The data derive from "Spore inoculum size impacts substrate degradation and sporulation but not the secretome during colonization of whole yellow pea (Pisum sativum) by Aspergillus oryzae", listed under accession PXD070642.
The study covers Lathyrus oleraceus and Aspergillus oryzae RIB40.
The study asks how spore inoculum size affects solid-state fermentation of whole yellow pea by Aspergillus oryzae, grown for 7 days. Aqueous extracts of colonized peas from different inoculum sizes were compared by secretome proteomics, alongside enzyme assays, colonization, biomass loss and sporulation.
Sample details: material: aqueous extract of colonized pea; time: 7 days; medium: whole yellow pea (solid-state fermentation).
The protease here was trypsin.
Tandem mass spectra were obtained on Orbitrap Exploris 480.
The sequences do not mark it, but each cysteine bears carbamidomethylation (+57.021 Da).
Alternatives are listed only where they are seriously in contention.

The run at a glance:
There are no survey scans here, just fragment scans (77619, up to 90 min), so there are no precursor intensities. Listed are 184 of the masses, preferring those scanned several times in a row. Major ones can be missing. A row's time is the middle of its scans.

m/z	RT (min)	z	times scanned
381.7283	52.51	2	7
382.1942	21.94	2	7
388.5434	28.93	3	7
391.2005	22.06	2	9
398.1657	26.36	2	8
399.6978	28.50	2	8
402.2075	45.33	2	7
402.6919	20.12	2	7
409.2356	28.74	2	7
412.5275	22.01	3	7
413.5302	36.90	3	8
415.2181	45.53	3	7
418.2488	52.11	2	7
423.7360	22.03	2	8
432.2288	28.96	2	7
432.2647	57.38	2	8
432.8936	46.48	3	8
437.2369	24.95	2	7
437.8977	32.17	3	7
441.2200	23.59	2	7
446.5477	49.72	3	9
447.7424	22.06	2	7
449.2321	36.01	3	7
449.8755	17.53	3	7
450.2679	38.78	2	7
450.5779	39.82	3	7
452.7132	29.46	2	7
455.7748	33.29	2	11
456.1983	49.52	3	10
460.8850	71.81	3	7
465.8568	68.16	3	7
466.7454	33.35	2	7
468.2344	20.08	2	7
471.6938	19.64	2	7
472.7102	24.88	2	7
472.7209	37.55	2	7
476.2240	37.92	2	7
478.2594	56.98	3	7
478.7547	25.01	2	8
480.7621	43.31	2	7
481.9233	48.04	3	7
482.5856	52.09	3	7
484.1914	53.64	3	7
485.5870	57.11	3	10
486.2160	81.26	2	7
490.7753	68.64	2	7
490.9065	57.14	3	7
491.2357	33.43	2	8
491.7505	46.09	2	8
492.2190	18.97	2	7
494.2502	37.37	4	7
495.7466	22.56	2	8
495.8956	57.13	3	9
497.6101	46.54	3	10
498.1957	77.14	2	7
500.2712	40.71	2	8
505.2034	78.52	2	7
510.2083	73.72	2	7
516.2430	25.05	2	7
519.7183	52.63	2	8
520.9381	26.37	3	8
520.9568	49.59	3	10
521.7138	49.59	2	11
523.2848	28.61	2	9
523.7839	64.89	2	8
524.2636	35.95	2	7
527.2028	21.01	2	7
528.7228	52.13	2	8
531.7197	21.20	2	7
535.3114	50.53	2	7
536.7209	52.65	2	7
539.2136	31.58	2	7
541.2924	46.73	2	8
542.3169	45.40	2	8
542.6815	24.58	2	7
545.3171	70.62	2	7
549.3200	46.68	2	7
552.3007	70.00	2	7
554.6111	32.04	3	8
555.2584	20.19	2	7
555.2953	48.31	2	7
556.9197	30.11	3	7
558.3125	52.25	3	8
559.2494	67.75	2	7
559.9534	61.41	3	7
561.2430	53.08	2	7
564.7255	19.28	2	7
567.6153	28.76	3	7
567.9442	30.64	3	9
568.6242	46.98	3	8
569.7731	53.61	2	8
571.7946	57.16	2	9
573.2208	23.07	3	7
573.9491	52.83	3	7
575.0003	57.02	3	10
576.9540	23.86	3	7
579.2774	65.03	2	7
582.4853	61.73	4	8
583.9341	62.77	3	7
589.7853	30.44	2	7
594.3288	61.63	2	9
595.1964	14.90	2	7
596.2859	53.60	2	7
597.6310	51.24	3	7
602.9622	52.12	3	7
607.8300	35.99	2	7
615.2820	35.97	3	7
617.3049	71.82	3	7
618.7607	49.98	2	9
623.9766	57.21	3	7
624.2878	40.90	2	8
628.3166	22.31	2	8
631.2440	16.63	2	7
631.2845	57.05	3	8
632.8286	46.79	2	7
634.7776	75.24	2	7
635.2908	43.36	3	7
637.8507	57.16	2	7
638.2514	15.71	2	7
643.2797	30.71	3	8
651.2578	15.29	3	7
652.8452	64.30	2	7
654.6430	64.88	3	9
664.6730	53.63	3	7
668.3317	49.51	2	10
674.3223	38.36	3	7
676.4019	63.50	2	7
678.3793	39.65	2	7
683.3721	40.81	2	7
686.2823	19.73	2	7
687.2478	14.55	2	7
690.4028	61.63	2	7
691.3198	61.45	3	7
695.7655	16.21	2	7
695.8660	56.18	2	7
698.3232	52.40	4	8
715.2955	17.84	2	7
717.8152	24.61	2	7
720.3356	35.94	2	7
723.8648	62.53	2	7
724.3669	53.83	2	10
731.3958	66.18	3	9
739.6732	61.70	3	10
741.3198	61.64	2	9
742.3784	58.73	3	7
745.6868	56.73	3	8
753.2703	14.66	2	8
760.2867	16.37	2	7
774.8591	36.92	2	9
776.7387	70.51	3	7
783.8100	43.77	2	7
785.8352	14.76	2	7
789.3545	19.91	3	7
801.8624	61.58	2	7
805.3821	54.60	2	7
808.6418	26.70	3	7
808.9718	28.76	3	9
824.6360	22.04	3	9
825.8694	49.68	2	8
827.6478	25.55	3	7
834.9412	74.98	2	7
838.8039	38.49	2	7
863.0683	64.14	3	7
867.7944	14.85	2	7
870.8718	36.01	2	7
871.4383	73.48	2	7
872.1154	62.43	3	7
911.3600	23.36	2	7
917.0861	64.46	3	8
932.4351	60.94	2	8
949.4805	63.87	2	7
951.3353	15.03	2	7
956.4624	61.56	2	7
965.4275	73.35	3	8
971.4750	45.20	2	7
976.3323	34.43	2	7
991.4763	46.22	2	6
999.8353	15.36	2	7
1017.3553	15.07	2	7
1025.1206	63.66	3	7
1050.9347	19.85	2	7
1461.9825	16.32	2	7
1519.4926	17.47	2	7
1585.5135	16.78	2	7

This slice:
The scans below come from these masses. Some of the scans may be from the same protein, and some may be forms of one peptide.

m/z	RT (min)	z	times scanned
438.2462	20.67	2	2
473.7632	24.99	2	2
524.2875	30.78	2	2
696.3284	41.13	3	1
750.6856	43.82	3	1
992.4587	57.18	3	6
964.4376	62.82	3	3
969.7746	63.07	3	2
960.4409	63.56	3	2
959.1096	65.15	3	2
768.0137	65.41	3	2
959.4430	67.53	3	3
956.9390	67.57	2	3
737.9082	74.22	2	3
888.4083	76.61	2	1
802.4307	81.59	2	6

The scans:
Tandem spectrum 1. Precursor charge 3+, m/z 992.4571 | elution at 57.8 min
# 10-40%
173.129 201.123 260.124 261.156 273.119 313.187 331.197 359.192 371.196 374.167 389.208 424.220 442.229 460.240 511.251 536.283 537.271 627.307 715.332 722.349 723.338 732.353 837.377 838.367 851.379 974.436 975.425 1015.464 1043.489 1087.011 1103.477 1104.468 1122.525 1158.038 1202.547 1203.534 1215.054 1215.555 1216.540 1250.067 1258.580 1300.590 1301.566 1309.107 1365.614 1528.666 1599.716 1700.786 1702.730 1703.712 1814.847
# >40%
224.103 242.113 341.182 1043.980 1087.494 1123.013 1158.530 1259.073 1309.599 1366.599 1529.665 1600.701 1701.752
Marked peaks:
m/z 242.113: b3-H2O
m/z 260.124: b3
m/z 261.156: y2
m/z 273.119: int SNA
m/z 331.197: a4
m/z 341.182: b4-H2O
m/z 359.192: b4
m/z 374.167: int TSNA
m/z 389.208: y3
m/z 442.229: b5-H2O
m/z 460.240: b5
m/z 536.283: y4
m/z 715.332: b8-NH3
m/z 722.349: y6
m/z 732.353: b8
m/z 837.377: y7
m/z 974.436: y8
m/z 1043.489: y19(2+)
m/z 1087.011: y20(2+)
m/z 1103.477: y9
m/z 1122.525: y21(2+)
m/z 1158.038: y22(2+)
m/z 1158.530: y22(2+) iso1
m/z 1202.547: y10
m/z 1215.054: y23(2+)
m/z 1215.555: y23(2+) iso1
m/z 1250.067: y24-NH3(2+)
m/z 1258.580: y24(2+)
m/z 1259.073: y24(2+) iso1
m/z 1300.590: y25-NH3(2+)
m/z 1309.107: y25(2+)
m/z 1365.614: y11
m/z 1528.666: y12
m/z 1529.665: y12 iso1
m/z 1599.716: y13
m/z 1700.786: y14
Sequence: ASTVTSNAASGGSALTAYYVEHDADFQNK
Confidence: 99%
Alternatives: nothing close

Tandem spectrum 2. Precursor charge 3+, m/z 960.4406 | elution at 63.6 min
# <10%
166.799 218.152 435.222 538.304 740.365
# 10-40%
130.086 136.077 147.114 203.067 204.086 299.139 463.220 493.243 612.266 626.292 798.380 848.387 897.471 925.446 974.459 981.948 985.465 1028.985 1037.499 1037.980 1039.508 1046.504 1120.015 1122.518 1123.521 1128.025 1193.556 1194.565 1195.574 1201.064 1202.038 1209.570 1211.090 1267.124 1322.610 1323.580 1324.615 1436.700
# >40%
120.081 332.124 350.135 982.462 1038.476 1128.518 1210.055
Marked peaks:
m/z 120.081: immonium F
m/z 130.086: y1-NH3
m/z 136.077: immonium Y
m/z 147.114: y1
m/z 203.067: b2
m/z 218.152: y2
m/z 332.124: b3-H2O
m/z 350.135: b3
m/z 435.222: a4
m/z 463.220: b4
m/z 626.292: b5
m/z 740.365: y7
m/z 981.948: y19(2+)
m/z 982.462: b17-H2O(2+)
m/z 985.465: y10
m/z 1122.518: y11
m/z 1123.521: y11 iso1
m/z 1193.556: y12
m/z 1194.565: y12 iso1
m/z 1195.574: y12 iso2
m/z 1322.610: y13
Sequence: DSFLYYQNGQDILEAHSASGSSW[+3.9949]TAK
Confidence: 35%
Alternatives: nothing close

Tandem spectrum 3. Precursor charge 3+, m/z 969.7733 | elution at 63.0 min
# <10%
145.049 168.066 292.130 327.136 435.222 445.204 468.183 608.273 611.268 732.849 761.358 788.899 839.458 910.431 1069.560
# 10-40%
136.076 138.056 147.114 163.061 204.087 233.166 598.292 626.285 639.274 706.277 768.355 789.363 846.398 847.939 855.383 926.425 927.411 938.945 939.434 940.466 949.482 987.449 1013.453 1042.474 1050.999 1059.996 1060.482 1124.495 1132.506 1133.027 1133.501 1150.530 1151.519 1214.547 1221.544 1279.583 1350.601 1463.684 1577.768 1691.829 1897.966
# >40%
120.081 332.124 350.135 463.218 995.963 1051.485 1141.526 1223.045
Marked peaks:
m/z 120.081: immonium F
m/z 136.076: immonium Y
m/z 147.114: y1
m/z 292.130: int YQ
m/z 327.136: int YY
m/z 332.124: b3-H2O
m/z 350.135: b3
m/z 435.222: a4
m/z 445.204: b4-H2O
m/z 463.218: b4
m/z 598.292: a5
m/z 608.273: b5-H2O
m/z 611.268: y12(2+)
m/z 626.285: b5
m/z 768.355: y7
m/z 788.899: y15(2+)
m/z 846.398: y16(2+)
m/z 855.383: y8
m/z 910.431: y17(2+)
m/z 926.425: y9
m/z 938.945: y18(2+)
m/z 939.434: b16-NH3(2+)
m/z 987.449: y19-NH3(2+)
m/z 995.963: y19(2+)
m/z 1013.453: y10
m/z 1050.999: y20-H2O(2+)
m/z 1051.485: y20-NH3(2+)
m/z 1059.996: y20(2+)
m/z 1132.506: y11-H2O
m/z 1133.027: y21-NH3(2+)
m/z 1133.501: y11-NH3
m/z 1141.526: y21(2+)
m/z 1150.530: y11
m/z 1214.547: y22-NH3(2+)
m/z 1221.544: y12
m/z 1223.045: y22(2+)
m/z 1279.583: y23(2+)
m/z 1350.601: y13
m/z 1463.684: y14
Sequence: DSFLYYQNGQDILEAHSASGSSW[+31.9898]TAK
Confidence: 80%
Alternatives: nothing close

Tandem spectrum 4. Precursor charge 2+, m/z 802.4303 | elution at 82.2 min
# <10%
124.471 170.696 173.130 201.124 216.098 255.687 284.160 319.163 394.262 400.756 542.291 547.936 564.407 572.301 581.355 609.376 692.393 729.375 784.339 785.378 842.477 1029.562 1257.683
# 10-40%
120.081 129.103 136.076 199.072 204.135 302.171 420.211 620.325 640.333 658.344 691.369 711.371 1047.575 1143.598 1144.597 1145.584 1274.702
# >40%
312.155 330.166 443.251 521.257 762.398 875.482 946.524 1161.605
Marked peaks:
m/z 129.103: y1-H2O
m/z 173.130: int SL-CO
m/z 199.072: b2-H2O
m/z 201.124: int SL
m/z 204.135: y2
m/z 216.098: int NT
m/z 302.171: a3
m/z 312.155: b3-H2O
m/z 319.163: y3
m/z 330.166: b3
m/z 420.211: y4
m/z 443.251: b4
m/z 521.257: y5
m/z 572.301: y12-H2O(2+)
m/z 620.325: y6
m/z 640.333: b6-H2O
m/z 658.344: b6
m/z 691.369: y7
m/z 711.371: b7-H2O
m/z 729.375: b7
m/z 762.398: y8
m/z 842.477: b8
m/z 875.482: y9
m/z 946.524: y10
m/z 1029.562: y11-H2O
m/z 1047.575: y11
m/z 1143.598: y12-H2O
m/z 1144.597: y12-NH3
m/z 1161.605: y12
m/z 1257.683: y13-NH3
m/z 1274.702: y13
Sequence: [+42.0106]-SSLLNTALAAVTTDGK
Confidence: 99%
Alternatives: nothing close

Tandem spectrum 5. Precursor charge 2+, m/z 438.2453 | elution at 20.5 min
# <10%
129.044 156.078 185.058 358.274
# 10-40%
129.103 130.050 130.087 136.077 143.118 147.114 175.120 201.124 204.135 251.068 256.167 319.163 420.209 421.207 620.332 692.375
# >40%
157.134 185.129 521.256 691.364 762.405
Compared with scan 4, the neutral mass is about 728.37 Da lighter. Recurring here: scan 4's y2, y3, y4, y5, y6, y7 and y8. Moved by the same mass: that scan's y9 to 147.114 (y1 here).
Marked peaks:
m/z 129.103: y1-H2O
m/z 130.087: y1-NH3
m/z 147.114: y1
m/z 157.134: a2
m/z 185.129: b2
m/z 201.124: int VT
m/z 204.135: y2
m/z 256.167: b3
m/z 319.163: y3
m/z 420.209: y4
m/z 521.256: y5
m/z 620.332: y6
m/z 691.364: y7
m/z 762.405: y8
Sequence: LAAVTTDGK
Confidence: 99%
Alternatives: nothing close

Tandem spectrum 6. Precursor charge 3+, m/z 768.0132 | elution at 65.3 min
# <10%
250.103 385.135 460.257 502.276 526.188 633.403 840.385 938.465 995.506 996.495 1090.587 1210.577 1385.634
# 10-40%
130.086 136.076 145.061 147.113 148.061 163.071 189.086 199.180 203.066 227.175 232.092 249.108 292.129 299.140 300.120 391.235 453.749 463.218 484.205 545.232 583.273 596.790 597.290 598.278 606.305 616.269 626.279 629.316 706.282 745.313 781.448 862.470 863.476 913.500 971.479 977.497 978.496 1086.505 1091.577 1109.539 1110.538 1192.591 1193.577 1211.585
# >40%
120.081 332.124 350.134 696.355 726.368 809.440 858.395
Marked peaks:
m/z 120.081: immonium F
m/z 136.076: immonium Y
m/z 145.061: y2-H2O
m/z 163.071: y2
m/z 203.066: b2
m/z 232.092: y3-H2O
m/z 250.103: y3
m/z 332.124: b3-H2O
m/z 350.134: b3
m/z 463.218: b4
m/z 545.232: y6
m/z 616.269: y7
m/z 626.279: b5
m/z 745.313: y8
m/z 840.385: y9-H2O
m/z 858.395: y9
m/z 971.479: y10
m/z 1086.505: y11
m/z 1385.634: y14
Sequence: DSFLYYQNGQDILEAHSASGS
Confidence: 99%
Alternatives: nothing close

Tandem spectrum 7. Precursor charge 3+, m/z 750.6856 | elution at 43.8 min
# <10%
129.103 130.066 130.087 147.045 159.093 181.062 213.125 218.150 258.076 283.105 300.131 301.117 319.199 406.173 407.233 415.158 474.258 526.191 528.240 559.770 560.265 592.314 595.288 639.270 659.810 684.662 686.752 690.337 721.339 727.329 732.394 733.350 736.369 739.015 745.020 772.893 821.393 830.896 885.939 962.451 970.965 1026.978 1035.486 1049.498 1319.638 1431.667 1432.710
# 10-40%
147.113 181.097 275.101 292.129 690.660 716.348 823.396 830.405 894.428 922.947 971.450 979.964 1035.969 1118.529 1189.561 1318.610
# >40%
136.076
Marked peaks:
m/z 129.103: y1-H2O
m/z 130.087: y1-NH3
m/z 136.076: immonium Y
m/z 147.113: y1
m/z 159.093: immonium W
m/z 218.150: y2
m/z 275.101: b2-NH3
m/z 292.129: b2
m/z 300.131: int QNG
m/z 301.117: int GQD
m/z 319.199: y3
m/z 406.173: b3
m/z 415.158: int NGQD
m/z 559.770: y11(2+)
m/z 592.314: y5
m/z 595.288: y12(2+)
m/z 659.810: y13(2+)
m/z 716.348: y14(2+)
m/z 736.369: y7
m/z 745.020: precursor-NH3(3+)
m/z 772.893: y15(2+)
m/z 821.393: y16-H2O(2+)
m/z 823.396: y8
m/z 830.405: y16(2+)
m/z 894.428: y9
m/z 922.947: y18(2+)
m/z 970.965: y19-H2O(2+)
m/z 971.450: y19-NH3(2+)
m/z 979.964: y19(2+)
m/z 1035.486: y20-NH3(2+)
m/z 1118.529: y11
m/z 1189.561: y12
m/z 1318.610: y13
Sequence: YQNGQDILEAHSASGSSWTAK
Confidence: 99%
Alternatives: nothing close

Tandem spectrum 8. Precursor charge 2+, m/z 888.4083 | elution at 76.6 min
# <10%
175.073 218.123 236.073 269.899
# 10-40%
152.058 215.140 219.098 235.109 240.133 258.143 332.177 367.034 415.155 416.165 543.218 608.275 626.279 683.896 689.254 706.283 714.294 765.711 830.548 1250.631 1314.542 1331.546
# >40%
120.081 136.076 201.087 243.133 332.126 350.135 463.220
Against scan 6, the neutral mass is about 526.22 Da lighter. Recurring here: scan 6's b3, b4 and b5. Moved by the same mass: that scan's y8 to 219.098 (y2 here), y9 to 332.177 (y3 here).
Marked peaks:
m/z 120.081: immonium F
m/z 136.076: immonium Y
m/z 175.073: a2
m/z 201.087: y2-H2O
m/z 215.140: int LE-CO
m/z 219.098: y2
m/z 235.109: int SF
m/z 243.133: int LE
m/z 332.126: b3-H2O
m/z 332.177: y3
m/z 350.135: b3
m/z 415.155: int NGQD
m/z 463.220: b4
m/z 608.275: b5-H2O
m/z 626.279: b5
m/z 1314.542: b11-NH3
m/z 1331.546: b11
Sequence: DSFLYYQNGQDILEA
Confidence: 90%
Alternatives: nothing close

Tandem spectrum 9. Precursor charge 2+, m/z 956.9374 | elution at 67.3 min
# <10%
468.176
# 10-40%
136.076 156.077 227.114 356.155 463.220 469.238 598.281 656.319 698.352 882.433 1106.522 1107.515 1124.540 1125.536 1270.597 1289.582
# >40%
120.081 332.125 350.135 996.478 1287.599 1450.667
Compared with scan 8, this peptide measures about 137.06 Da heavier. Recurring here: scan 8's b3 and b4. Moved by the same mass: scan 8's y2 to 356.155 (y3 here), y3 to 469.238 (y4 here).
Marked peaks:
m/z 120.081: immonium F
m/z 136.076: immonium Y
m/z 156.077: y1
m/z 227.114: y2
m/z 332.125: b3-H2O
m/z 350.135: b3
m/z 356.155: y3
m/z 463.220: b4
m/z 469.238: y4
m/z 882.433: y8
m/z 996.478: y9
m/z 1106.522: y10-H2O
m/z 1107.515: y10-NH3
m/z 1124.540: y10
m/z 1125.536: y10 iso1
m/z 1287.599: y11
m/z 1450.667: y12
Sequence: DSFLYYQNGQDILEAH
Confidence: 99%
Alternatives: nothing close

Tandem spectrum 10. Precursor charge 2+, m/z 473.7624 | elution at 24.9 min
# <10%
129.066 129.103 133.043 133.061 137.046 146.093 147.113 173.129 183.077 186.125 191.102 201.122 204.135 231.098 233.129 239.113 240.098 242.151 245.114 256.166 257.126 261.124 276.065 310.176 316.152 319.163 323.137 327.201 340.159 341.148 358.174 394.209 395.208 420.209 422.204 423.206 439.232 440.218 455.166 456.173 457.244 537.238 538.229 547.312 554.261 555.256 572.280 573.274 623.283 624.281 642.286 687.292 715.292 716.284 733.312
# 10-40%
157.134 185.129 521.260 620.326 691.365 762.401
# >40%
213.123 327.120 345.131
Compared with scan 5, this peptide measures about 71.03 Da heavier. Shared peaks include that scan's y1, y2, y3, y4, y5, y6, y7 and y8. Shifted by that mass: scan 5's b2 to 256.166 (b3 here), b3 to 327.201 (b4 here).
Marked peaks:
m/z 129.103: y1-H2O
m/z 147.113: y1
m/z 157.134: a2
m/z 185.129: b2
m/z 186.125: y2-H2O
m/z 204.135: y2
m/z 242.151: int AAV
m/z 256.166: b3
m/z 319.163: y3
m/z 327.201: b4
m/z 420.209: y4
m/z 521.260: y5
m/z 620.326: y6
m/z 691.365: y7
m/z 762.401: y8
Sequence: ALAAVTTDGK
Confidence: 99%
Alternatives: nothing close

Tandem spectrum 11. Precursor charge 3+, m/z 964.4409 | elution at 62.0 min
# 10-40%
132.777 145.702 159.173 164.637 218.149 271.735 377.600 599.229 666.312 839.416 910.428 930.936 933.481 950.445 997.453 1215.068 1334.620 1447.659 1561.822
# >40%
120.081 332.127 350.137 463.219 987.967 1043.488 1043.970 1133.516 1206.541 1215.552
Marked peaks:
m/z 120.081: immonium F
m/z 218.149: y2
m/z 332.127: b3-H2O
m/z 350.137: b3
m/z 463.219: b4
m/z 910.428: y9
m/z 930.936: y18(2+)
m/z 987.967: y19(2+)
m/z 997.453: y10
m/z 1043.488: y20-NH3(2+)
m/z 1133.516: y21(2+)
m/z 1206.541: y22-NH3(2+)
m/z 1215.068: y22(2+)
m/z 1334.620: y13
m/z 1447.659: y14
Sequence: DSFLYYQNGQDILEAHSASGSSW[+15.9949]TAK
Confidence: 35%
Alternatives: nothing close

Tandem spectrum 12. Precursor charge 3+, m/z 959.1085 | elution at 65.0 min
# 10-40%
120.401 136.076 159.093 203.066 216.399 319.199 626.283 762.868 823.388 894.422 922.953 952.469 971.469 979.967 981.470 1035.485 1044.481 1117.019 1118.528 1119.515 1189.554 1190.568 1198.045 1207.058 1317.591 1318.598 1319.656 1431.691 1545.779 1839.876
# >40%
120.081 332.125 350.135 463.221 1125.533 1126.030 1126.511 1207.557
Compared with scan 6, the neutral mass is about 573.29 Da heavier. The peaks in common include that scan's b2, b3, b4 and b5. Shifted by that mass: that scan's y3 to 823.388 (y8 here), y6 to 1118.528 (y11 here), y7 to 1189.554 (y12 here), y8 to 1318.598 (y13 here), y9 to 1431.691 (y14 here).
Marked peaks:
m/z 120.081: immonium F
m/z 136.076: immonium Y
m/z 159.093: immonium W
m/z 203.066: b2
m/z 319.199: y3
m/z 332.125: b3-H2O
m/z 350.135: b3
m/z 463.221: b4
m/z 626.283: b5
m/z 823.388: y8
m/z 894.422: y9
m/z 922.953: y18(2+)
m/z 971.469: y19-NH3(2+)
m/z 979.967: y19(2+)
m/z 981.470: y10
m/z 1035.485: y20-NH3(2+)
m/z 1117.019: y21-NH3(2+)
m/z 1118.528: y11
m/z 1125.533: y21(2+)
m/z 1126.030: y21(2+) iso1
m/z 1189.554: y12
m/z 1198.045: y22-H2O(2+)
m/z 1207.058: y22(2+)
m/z 1207.557: y22(2+) iso1
m/z 1318.598: y13
m/z 1431.691: y14
Sequence: DSFLYYQNGQDILEAHSASGSSWTAK
Confidence: 99%
Alternatives: nothing close

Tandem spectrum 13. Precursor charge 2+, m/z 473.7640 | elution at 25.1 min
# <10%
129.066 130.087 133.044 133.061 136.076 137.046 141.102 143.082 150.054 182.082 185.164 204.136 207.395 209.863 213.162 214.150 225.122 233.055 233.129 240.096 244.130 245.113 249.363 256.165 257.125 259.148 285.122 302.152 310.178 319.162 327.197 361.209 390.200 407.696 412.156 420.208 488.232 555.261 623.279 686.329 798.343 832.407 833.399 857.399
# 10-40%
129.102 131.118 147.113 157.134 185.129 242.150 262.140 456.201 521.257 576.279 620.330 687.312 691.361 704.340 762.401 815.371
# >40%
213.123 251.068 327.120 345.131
The same precursor as scan 10 and at about the same time. The peaks in common include that scan's y1, y2, y3, y4, y5, y6, y7 and y8.
Marked peaks:
m/z 129.102: y1-H2O
m/z 130.087: y1-NH3
m/z 147.113: y1
m/z 157.134: a2
m/z 185.129: b2
m/z 204.136: y2
m/z 242.150: int AAV
m/z 256.165: b3
m/z 302.152: y6-NH3(2+)
m/z 319.162: y3
m/z 327.197: b4
m/z 420.208: y4
m/z 521.257: y5
m/z 620.330: y6
m/z 691.361: y7
m/z 762.401: y8
Sequence: ALAAVTTDGK
Confidence: 99%
Alternatives: nothing close

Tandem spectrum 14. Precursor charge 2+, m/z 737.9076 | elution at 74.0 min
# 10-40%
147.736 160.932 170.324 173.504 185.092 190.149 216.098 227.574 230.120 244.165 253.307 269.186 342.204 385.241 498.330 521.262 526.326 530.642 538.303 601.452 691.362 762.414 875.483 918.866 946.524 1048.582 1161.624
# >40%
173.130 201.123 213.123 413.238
Against scan 13, this peptide measures about 528.29 Da heavier. Shared peaks include that scan's y5, y7 and y8.
Marked peaks:
m/z 173.130: a2
m/z 201.123: b2
m/z 521.262: y5
m/z 691.362: y7
m/z 762.414: y8
m/z 875.483: y9
m/z 946.524: y10
m/z 1161.624: y12
Sequence: SLLNTALAAVTTDGK
Confidence: 99%
Alternatives: nothing close

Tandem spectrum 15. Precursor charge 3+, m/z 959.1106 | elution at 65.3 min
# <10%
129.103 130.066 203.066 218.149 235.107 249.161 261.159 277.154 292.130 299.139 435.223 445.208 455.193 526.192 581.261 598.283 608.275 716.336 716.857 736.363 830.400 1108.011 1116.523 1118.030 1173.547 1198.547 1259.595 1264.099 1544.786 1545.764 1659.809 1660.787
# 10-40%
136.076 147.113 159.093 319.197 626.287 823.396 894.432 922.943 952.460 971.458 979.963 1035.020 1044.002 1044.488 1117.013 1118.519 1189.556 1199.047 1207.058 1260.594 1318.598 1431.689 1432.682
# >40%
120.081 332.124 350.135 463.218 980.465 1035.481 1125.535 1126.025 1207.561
Same precursor as scan 12 and at about the same time. Shared peaks include scan 12's y11, y12, y13, y14, y18(2+), y19(2+), y21(2+) and y22(2+).
Marked peaks:
m/z 120.081: immonium F
m/z 129.103: y1-H2O
m/z 136.076: immonium Y
m/z 147.113: y1
m/z 159.093: immonium W
m/z 203.066: b2
m/z 218.149: y2
m/z 235.107: int SF
m/z 249.161: int LY-CO
m/z 261.159: int FL
m/z 277.154: int LY
m/z 292.130: int YQ
m/z 319.197: y3
m/z 332.124: b3-H2O
m/z 350.135: b3
m/z 435.223: a4
m/z 445.208: b4-H2O
m/z 455.193: int YYQ
m/z 463.218: b4
m/z 598.283: a5
m/z 608.275: b5-H2O
m/z 626.287: b5
m/z 716.336: y14(2+)
m/z 736.363: y7
m/z 823.396: y8
m/z 830.400: y16(2+)
m/z 894.432: y9
m/z 922.943: y18(2+)
m/z 971.458: y19-NH3(2+)
m/z 979.963: y19(2+)
m/z 980.465: y19(2+) iso1
m/z 1035.481: y20-NH3(2+)
m/z 1044.002: y20(2+)
m/z 1116.523: y21-H2O(2+)
m/z 1117.013: y21-NH3(2+)
m/z 1118.519: y11
m/z 1125.535: y21(2+)
m/z 1189.556: y12
m/z 1198.547: y22-NH3(2+)
m/z 1199.047: y22-NH3(2+) iso1
m/z 1207.058: y22(2+)
m/z 1207.561: y22(2+) iso1
m/z 1318.598: y13
m/z 1431.689: y14
m/z 1432.682: y14 iso1
m/z 1544.786: y15
m/z 1659.809: y16
Sequence: DSFLYYQNGQDILEAHSASGSSWTAK
Confidence: 99%
Alternatives: nothing close

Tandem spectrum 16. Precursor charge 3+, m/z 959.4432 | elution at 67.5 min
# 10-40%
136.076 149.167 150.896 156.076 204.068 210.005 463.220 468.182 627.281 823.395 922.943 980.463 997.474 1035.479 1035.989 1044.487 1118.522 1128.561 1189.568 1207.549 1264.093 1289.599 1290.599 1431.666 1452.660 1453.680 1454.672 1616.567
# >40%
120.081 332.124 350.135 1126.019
Compared with scan 15, the neutral mass is about 1.00 Da heavier. Recurring here: scan 15's b3, b4, y8, y11, y12 and y18(2+). Shifted by that mass, divided by the ion's charge: that scan's y19(2+) to 980.463, y20(2+) to 1044.487, y21(2+) to 1126.019, y22(2+) to 1207.549.
Marked peaks:
m/z 120.081: immonium F
m/z 136.076: immonium Y
m/z 332.124: b3-H2O
m/z 350.135: b3
m/z 463.220: b4
m/z 823.395: y8
m/z 922.943: y18(2+)
m/z 980.463: y19(2+)
m/z 1035.479: y20-H2O(2+)
m/z 1035.989: y20-H2O(2+) iso1
m/z 1044.487: y20(2+)
m/z 1118.522: y11
m/z 1126.019: y21(2+)
m/z 1189.568: y12
m/z 1207.549: y22(2+)
m/z 1264.093: y23(2+)
Sequence: DSFLYYQN[+0.9840]GQDILEAHSASGSSWTAK
Confidence: 90%
Alternatives: nothing close

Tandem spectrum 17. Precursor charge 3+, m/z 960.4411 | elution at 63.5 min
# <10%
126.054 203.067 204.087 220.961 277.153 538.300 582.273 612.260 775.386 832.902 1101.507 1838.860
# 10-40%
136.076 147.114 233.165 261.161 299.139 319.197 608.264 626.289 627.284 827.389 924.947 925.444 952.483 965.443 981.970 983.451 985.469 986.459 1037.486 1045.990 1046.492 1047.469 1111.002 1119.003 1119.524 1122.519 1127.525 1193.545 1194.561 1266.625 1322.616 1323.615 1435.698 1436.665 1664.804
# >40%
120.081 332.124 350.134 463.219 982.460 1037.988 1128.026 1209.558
Compared with scan 15, the neutral mass is about 3.99 Da heavier. The peaks in common include scan 15's b2, b3, b4, b5, y1 and y3. Shifted by that mass: scan 15's y8 to 827.389, y11 to 1122.519, y12 to 1193.545, y13 to 1322.616, y14 to 1435.698.
Marked peaks:
m/z 120.081: immonium F
m/z 136.076: immonium Y
m/z 147.114: y1
m/z 203.067: b2
m/z 233.165: int FL-CO
m/z 261.161: int FL
m/z 319.197: y3
m/z 332.124: b3-H2O
m/z 350.134: b3
m/z 463.219: b4
m/z 608.264: b5-H2O
m/z 626.289: b5
m/z 827.389: y8
m/z 924.947: y18(2+)
m/z 981.970: y19(2+)
m/z 982.460: b17-H2O(2+)
m/z 985.469: y10
m/z 1037.486: y20-NH3(2+)
m/z 1037.988: y20-NH3(2+) iso1
m/z 1045.990: y20(2+)
m/z 1119.003: y21-NH3(2+)
m/z 1122.519: y11
m/z 1127.525: y21(2+)
m/z 1193.545: y12
m/z 1322.616: y13
m/z 1435.698: y14
Sequence: DSFLYYQNGQDILEAHSASGSSW[+3.9949]TAK
Confidence: 85%
Alternatives: nothing close

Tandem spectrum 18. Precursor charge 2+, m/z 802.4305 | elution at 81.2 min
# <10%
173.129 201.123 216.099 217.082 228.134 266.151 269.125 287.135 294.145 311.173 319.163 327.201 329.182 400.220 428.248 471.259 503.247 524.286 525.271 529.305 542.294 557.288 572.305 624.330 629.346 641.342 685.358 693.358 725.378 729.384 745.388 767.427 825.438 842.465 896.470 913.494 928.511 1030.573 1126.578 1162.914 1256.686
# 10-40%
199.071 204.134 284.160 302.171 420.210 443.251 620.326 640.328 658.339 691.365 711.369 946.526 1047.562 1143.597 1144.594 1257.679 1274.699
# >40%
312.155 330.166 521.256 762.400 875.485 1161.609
Same precursor as scan 4. Recurring here: that scan's y6, y7, y8, y9, y10, y11, y12 and y13.
Marked peaks:
m/z 173.129: int SL-CO
m/z 199.071: b2-H2O
m/z 201.123: int SL
m/z 204.134: y2
m/z 216.099: int NT
m/z 217.082: b2
m/z 228.134: int LN
m/z 269.125: int NTA-H2O
m/z 287.135: int NTA
m/z 302.171: a3
m/z 311.173: int LNT-H2O
m/z 312.155: b3-H2O
m/z 319.163: y3
m/z 327.201: int ALAA
m/z 329.182: int LNT
m/z 330.166: b3
m/z 400.220: int LNTA
m/z 420.210: y4
m/z 428.248: int SLLN
m/z 443.251: b4
m/z 503.247: y5-H2O
m/z 521.256: y5
m/z 524.286: y11(2+)
m/z 557.288: b5
m/z 572.305: y12-H2O(2+)
m/z 620.326: y6
m/z 629.346: y13-NH3(2+)
m/z 640.328: b6-H2O
m/z 658.339: b6
m/z 691.365: y7
m/z 711.369: b7-H2O
m/z 729.384: b7
m/z 762.400: y8
m/z 825.438: b8-NH3
m/z 842.465: b8
m/z 875.485: y9
m/z 896.470: b9-NH3
m/z 913.494: b9
m/z 928.511: y10-H2O
m/z 946.526: y10
m/z 1047.562: y11
m/z 1143.597: y12-H2O
m/z 1144.594: y12-NH3
m/z 1161.609: y12
m/z 1256.686: y13-H2O
m/z 1257.679: y13-NH3
m/z 1274.699: y13
Sequence: [+42.0106]-SSLLNTALAAVTTDGK
Confidence: 99%
Alternatives: nothing close

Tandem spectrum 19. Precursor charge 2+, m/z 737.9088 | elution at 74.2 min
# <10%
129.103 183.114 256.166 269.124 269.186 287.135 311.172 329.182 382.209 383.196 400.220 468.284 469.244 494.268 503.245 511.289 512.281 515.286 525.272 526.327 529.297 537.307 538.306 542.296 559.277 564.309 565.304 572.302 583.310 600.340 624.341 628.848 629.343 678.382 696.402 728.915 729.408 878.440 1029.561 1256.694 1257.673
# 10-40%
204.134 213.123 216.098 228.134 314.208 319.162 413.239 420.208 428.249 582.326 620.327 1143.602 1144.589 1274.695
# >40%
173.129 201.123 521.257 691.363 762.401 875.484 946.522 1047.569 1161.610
Same precursor as scan 14 and at about the same time. Recurring here: that scan's b2, y5, y7, y8, y9, y10 and y12.
Marked peaks:
m/z 129.103: y1-H2O
m/z 173.129: a2
m/z 183.114: b2-H2O
m/z 201.123: b2
m/z 204.134: y2
m/z 216.098: int NT
m/z 228.134: int LN
m/z 256.166: int ALA
m/z 269.124: int NTA-H2O
m/z 287.135: int NTA
m/z 311.172: int LNT-H2O
m/z 314.208: b3
m/z 319.162: y3
m/z 329.182: int LNT
m/z 400.220: int LNTA
m/z 420.208: y4
m/z 428.249: b4
m/z 503.245: y5-H2O
m/z 511.289: b5-H2O
m/z 515.286: y11-H2O(2+)
m/z 521.257: y5
m/z 529.297: b5
m/z 572.302: y12-H2O(2+)
m/z 582.326: b6-H2O
m/z 583.310: b6-NH3
m/z 600.340: b6
m/z 620.327: y6
m/z 628.848: y13-H2O(2+)
m/z 629.343: y13-NH3(2+)
m/z 691.363: y7
m/z 762.401: y8
m/z 875.484: y9
m/z 946.522: y10
m/z 1029.561: y11-H2O
m/z 1047.569: y11
m/z 1143.602: y12-H2O
m/z 1144.589: y12-NH3
m/z 1161.610: y12
m/z 1256.694: y13-H2O
m/z 1257.673: y13-NH3
m/z 1274.695: y13
Sequence: SLLNTALAAVTTDGK
Confidence: 99%
Alternatives: nothing close

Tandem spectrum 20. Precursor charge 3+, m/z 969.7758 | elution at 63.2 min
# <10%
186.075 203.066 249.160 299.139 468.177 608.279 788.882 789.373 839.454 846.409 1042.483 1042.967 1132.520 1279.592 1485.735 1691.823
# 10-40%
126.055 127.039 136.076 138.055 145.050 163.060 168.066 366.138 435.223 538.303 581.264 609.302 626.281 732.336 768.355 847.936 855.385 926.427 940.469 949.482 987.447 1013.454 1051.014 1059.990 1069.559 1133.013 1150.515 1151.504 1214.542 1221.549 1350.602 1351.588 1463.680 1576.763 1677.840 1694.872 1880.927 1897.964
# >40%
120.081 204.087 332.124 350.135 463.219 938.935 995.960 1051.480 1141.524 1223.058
Compared with scan 15, this peptide measures about 32.00 Da heavier. Shared peaks include that scan's b2, b3, b4 and b5. Moved by the same mass: scan 15's y7 to 768.355, y8 to 855.385, y9 to 926.427, y11 to 1150.515, y12 to 1221.549.
Marked peaks:
m/z 120.081: immonium F
m/z 136.076: immonium Y
m/z 203.066: b2
m/z 332.124: b3-H2O
m/z 350.135: b3
m/z 435.223: a4
m/z 463.219: b4
m/z 608.279: b5-H2O
m/z 626.281: b5
m/z 732.336: y14(2+)
m/z 768.355: y7
m/z 788.882: y15(2+)
m/z 846.409: y16(2+)
m/z 855.385: y8
m/z 926.427: y9
m/z 938.935: y18(2+)
m/z 987.447: y19-NH3(2+)
m/z 995.960: y19(2+)
m/z 1013.454: y10
m/z 1051.480: y20-NH3(2+)
m/z 1059.990: y20(2+)
m/z 1133.013: y21-NH3(2+)
m/z 1141.524: y21(2+)
m/z 1150.515: y11
m/z 1214.542: y22-NH3(2+)
m/z 1221.549: y12
m/z 1223.058: y22(2+)
m/z 1279.592: y23(2+)
m/z 1350.602: y13
m/z 1463.680: y14
m/z 1576.763: y15
Sequence: DSFLYYQNGQDILEAHSASGSSW[+31.9898]TAK
Confidence: 80%
Alternatives: nothing close

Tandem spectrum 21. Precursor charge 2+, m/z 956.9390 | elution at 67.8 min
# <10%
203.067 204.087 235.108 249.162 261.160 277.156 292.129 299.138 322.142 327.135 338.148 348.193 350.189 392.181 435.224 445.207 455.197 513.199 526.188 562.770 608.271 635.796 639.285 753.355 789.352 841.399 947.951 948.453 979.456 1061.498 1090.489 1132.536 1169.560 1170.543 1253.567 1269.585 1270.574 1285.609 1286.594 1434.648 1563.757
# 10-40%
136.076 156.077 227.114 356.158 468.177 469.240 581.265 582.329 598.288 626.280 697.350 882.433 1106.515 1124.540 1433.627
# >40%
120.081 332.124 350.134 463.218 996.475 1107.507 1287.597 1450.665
The same precursor as scan 9 and at about the same time. Shared peaks include scan 9's y2, y3, y4, y8, y9, y10, y11 and y12.
Marked peaks:
m/z 120.081: immonium F
m/z 136.076: immonium Y
m/z 156.077: y1
m/z 203.067: b2
m/z 227.114: y2
m/z 235.108: int SF
m/z 249.162: int LY-CO
m/z 261.160: int FL
m/z 277.156: int LY
m/z 292.129: int YQ
m/z 299.138: int YY-CO
m/z 322.142: a3
m/z 327.135: int YY
m/z 332.124: b3-H2O
m/z 338.148: y3-H2O
m/z 348.193: int SFL
m/z 350.134: b3
m/z 356.158: y3
m/z 435.224: a4
m/z 445.207: b4-H2O
m/z 455.197: int YYQ
m/z 463.218: b4
m/z 469.240: y4
m/z 562.770: y10(2+)
m/z 582.329: y5
m/z 598.288: a5
m/z 608.271: b5-H2O
m/z 626.280: b5
m/z 635.796: y11-NH3(2+)
m/z 697.350: y6
m/z 789.352: b6
m/z 882.433: y8
m/z 979.456: y9-NH3
m/z 996.475: y9
m/z 1106.515: y10-H2O
m/z 1107.507: y10-NH3
m/z 1124.540: y10
m/z 1269.585: y11-H2O
m/z 1270.574: y11-NH3
m/z 1287.597: y11
m/z 1433.627: y12-NH3
m/z 1450.665: y12
m/z 1563.757: y13
Sequence: DSFLYYQNGQDILEAH
Confidence: 99%
Alternatives: nothing close

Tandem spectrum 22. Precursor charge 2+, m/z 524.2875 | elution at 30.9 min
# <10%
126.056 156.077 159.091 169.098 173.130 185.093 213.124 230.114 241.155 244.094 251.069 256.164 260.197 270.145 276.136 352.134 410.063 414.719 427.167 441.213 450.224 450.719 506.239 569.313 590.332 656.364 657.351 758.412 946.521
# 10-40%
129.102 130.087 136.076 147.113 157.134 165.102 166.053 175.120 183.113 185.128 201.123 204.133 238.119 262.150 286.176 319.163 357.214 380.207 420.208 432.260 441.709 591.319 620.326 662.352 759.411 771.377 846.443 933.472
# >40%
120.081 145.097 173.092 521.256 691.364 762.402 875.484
Compared with scan 13, this peptide measures about 101.05 Da heavier. Recurring here: scan 13's y1, y2, y3, y4, y5, y6, y7 and y8. Moved by the same mass: scan 13's b2 to 286.176 (b3 here), b3 to 357.214 (b4 here).
Marked peaks:
m/z 129.102: y1-H2O
m/z 130.087: y1-NH3
m/z 145.097: a2
m/z 147.113: y1
m/z 157.134: int AL-CO
m/z 173.092: b2
m/z 173.130: int VT-CO
m/z 183.113: int VT-H2O
m/z 185.128: int AL
m/z 201.123: int VT
m/z 204.133: y2
m/z 256.164: int ALA
m/z 286.176: b3
m/z 319.163: y3
m/z 357.214: b4
m/z 420.208: y4
m/z 521.256: y5
m/z 620.326: y6
m/z 691.364: y7
m/z 762.402: y8
m/z 875.484: y9
m/z 946.521: y10
Sequence: TALAAVTTDGK
Confidence: 99%
Alternatives: nothing close

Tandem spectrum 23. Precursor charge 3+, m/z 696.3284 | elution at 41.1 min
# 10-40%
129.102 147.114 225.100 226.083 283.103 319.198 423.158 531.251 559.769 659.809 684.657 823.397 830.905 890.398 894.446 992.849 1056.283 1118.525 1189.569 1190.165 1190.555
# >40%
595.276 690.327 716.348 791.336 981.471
Relative to scan 7, this peptide measures about 163.07 Da lighter. Recurring here: scan 7's y8, y9, y11, y11(2+), y12, y12(2+), y13(2+) and y14(2+).
Marked peaks:
m/z 129.102: y1-H2O
m/z 147.114: y1
m/z 225.100: b2-H2O
m/z 226.083: b2-NH3
m/z 283.103: b3-NH3
m/z 319.198: y3
m/z 559.769: y11(2+)
m/z 595.276: y12(2+)
m/z 659.809: y13(2+)
m/z 690.327: precursor-H2O(3+)
m/z 716.348: y14(2+)
m/z 823.397: y8
m/z 894.446: y9
m/z 981.471: y10
m/z 1118.525: y11
m/z 1189.569: y12
Sequence: QNGQDILEAHSASGSSWTAK
Confidence: 90%
Alternatives: nothing close

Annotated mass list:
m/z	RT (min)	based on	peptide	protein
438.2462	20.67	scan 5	LAAVTTDGK	sspA
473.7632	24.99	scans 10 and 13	ALAAVTTDGK	sspA
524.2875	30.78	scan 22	TALAAVTTDGK	sspA
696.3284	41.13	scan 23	QNGQDILEAHSASGSSWTAK	sspA
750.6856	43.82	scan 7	YQNGQDILEAHSASGSSWTAK	sspA
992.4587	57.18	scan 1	ASTVTSNAASGGSALTAYYVEHDADFQNK	sspA
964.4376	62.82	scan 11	DSFLYYQNGQDILEAHSASGSSW[+15.9949]TAK (only a guess)	sspA, if the peptide is right
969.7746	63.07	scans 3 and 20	DSFLYYQNGQDILEAHSASGSSW[+31.9898]TAK (uncertain)	sspA, if the peptide is right
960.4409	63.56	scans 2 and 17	DSFLYYQNGQDILEAHSASGSSW[+3.9949]TAK	sspA
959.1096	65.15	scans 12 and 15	DSFLYYQNGQDILEAHSASGSSWTAK	sspA
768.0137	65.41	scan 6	DSFLYYQNGQDILEAHSASGS	sspA
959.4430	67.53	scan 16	DSFLYYQN[+0.9840]GQDILEAHSASGSSWTAK	sspA
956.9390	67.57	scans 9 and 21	DSFLYYQNGQDILEAH	sspA
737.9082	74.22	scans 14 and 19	SLLNTALAAVTTDGK	sspA
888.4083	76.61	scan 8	DSFLYYQNGQDILEA	sspA
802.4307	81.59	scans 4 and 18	[+42.0106]-SSLLNTALAAVTTDGK	sspA

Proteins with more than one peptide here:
- Scans 1, 4, 5, 6, 7, 8, 9, 10, 12, 13, 14, 15, 16, 17, 18, 19, 21, 22 and 23: 12 peptides of SspA (sspA, C5H8J4). These scans cover residues 2-72 of its 305 residues. Scans 2, 3, 11 and 20 may belong here too.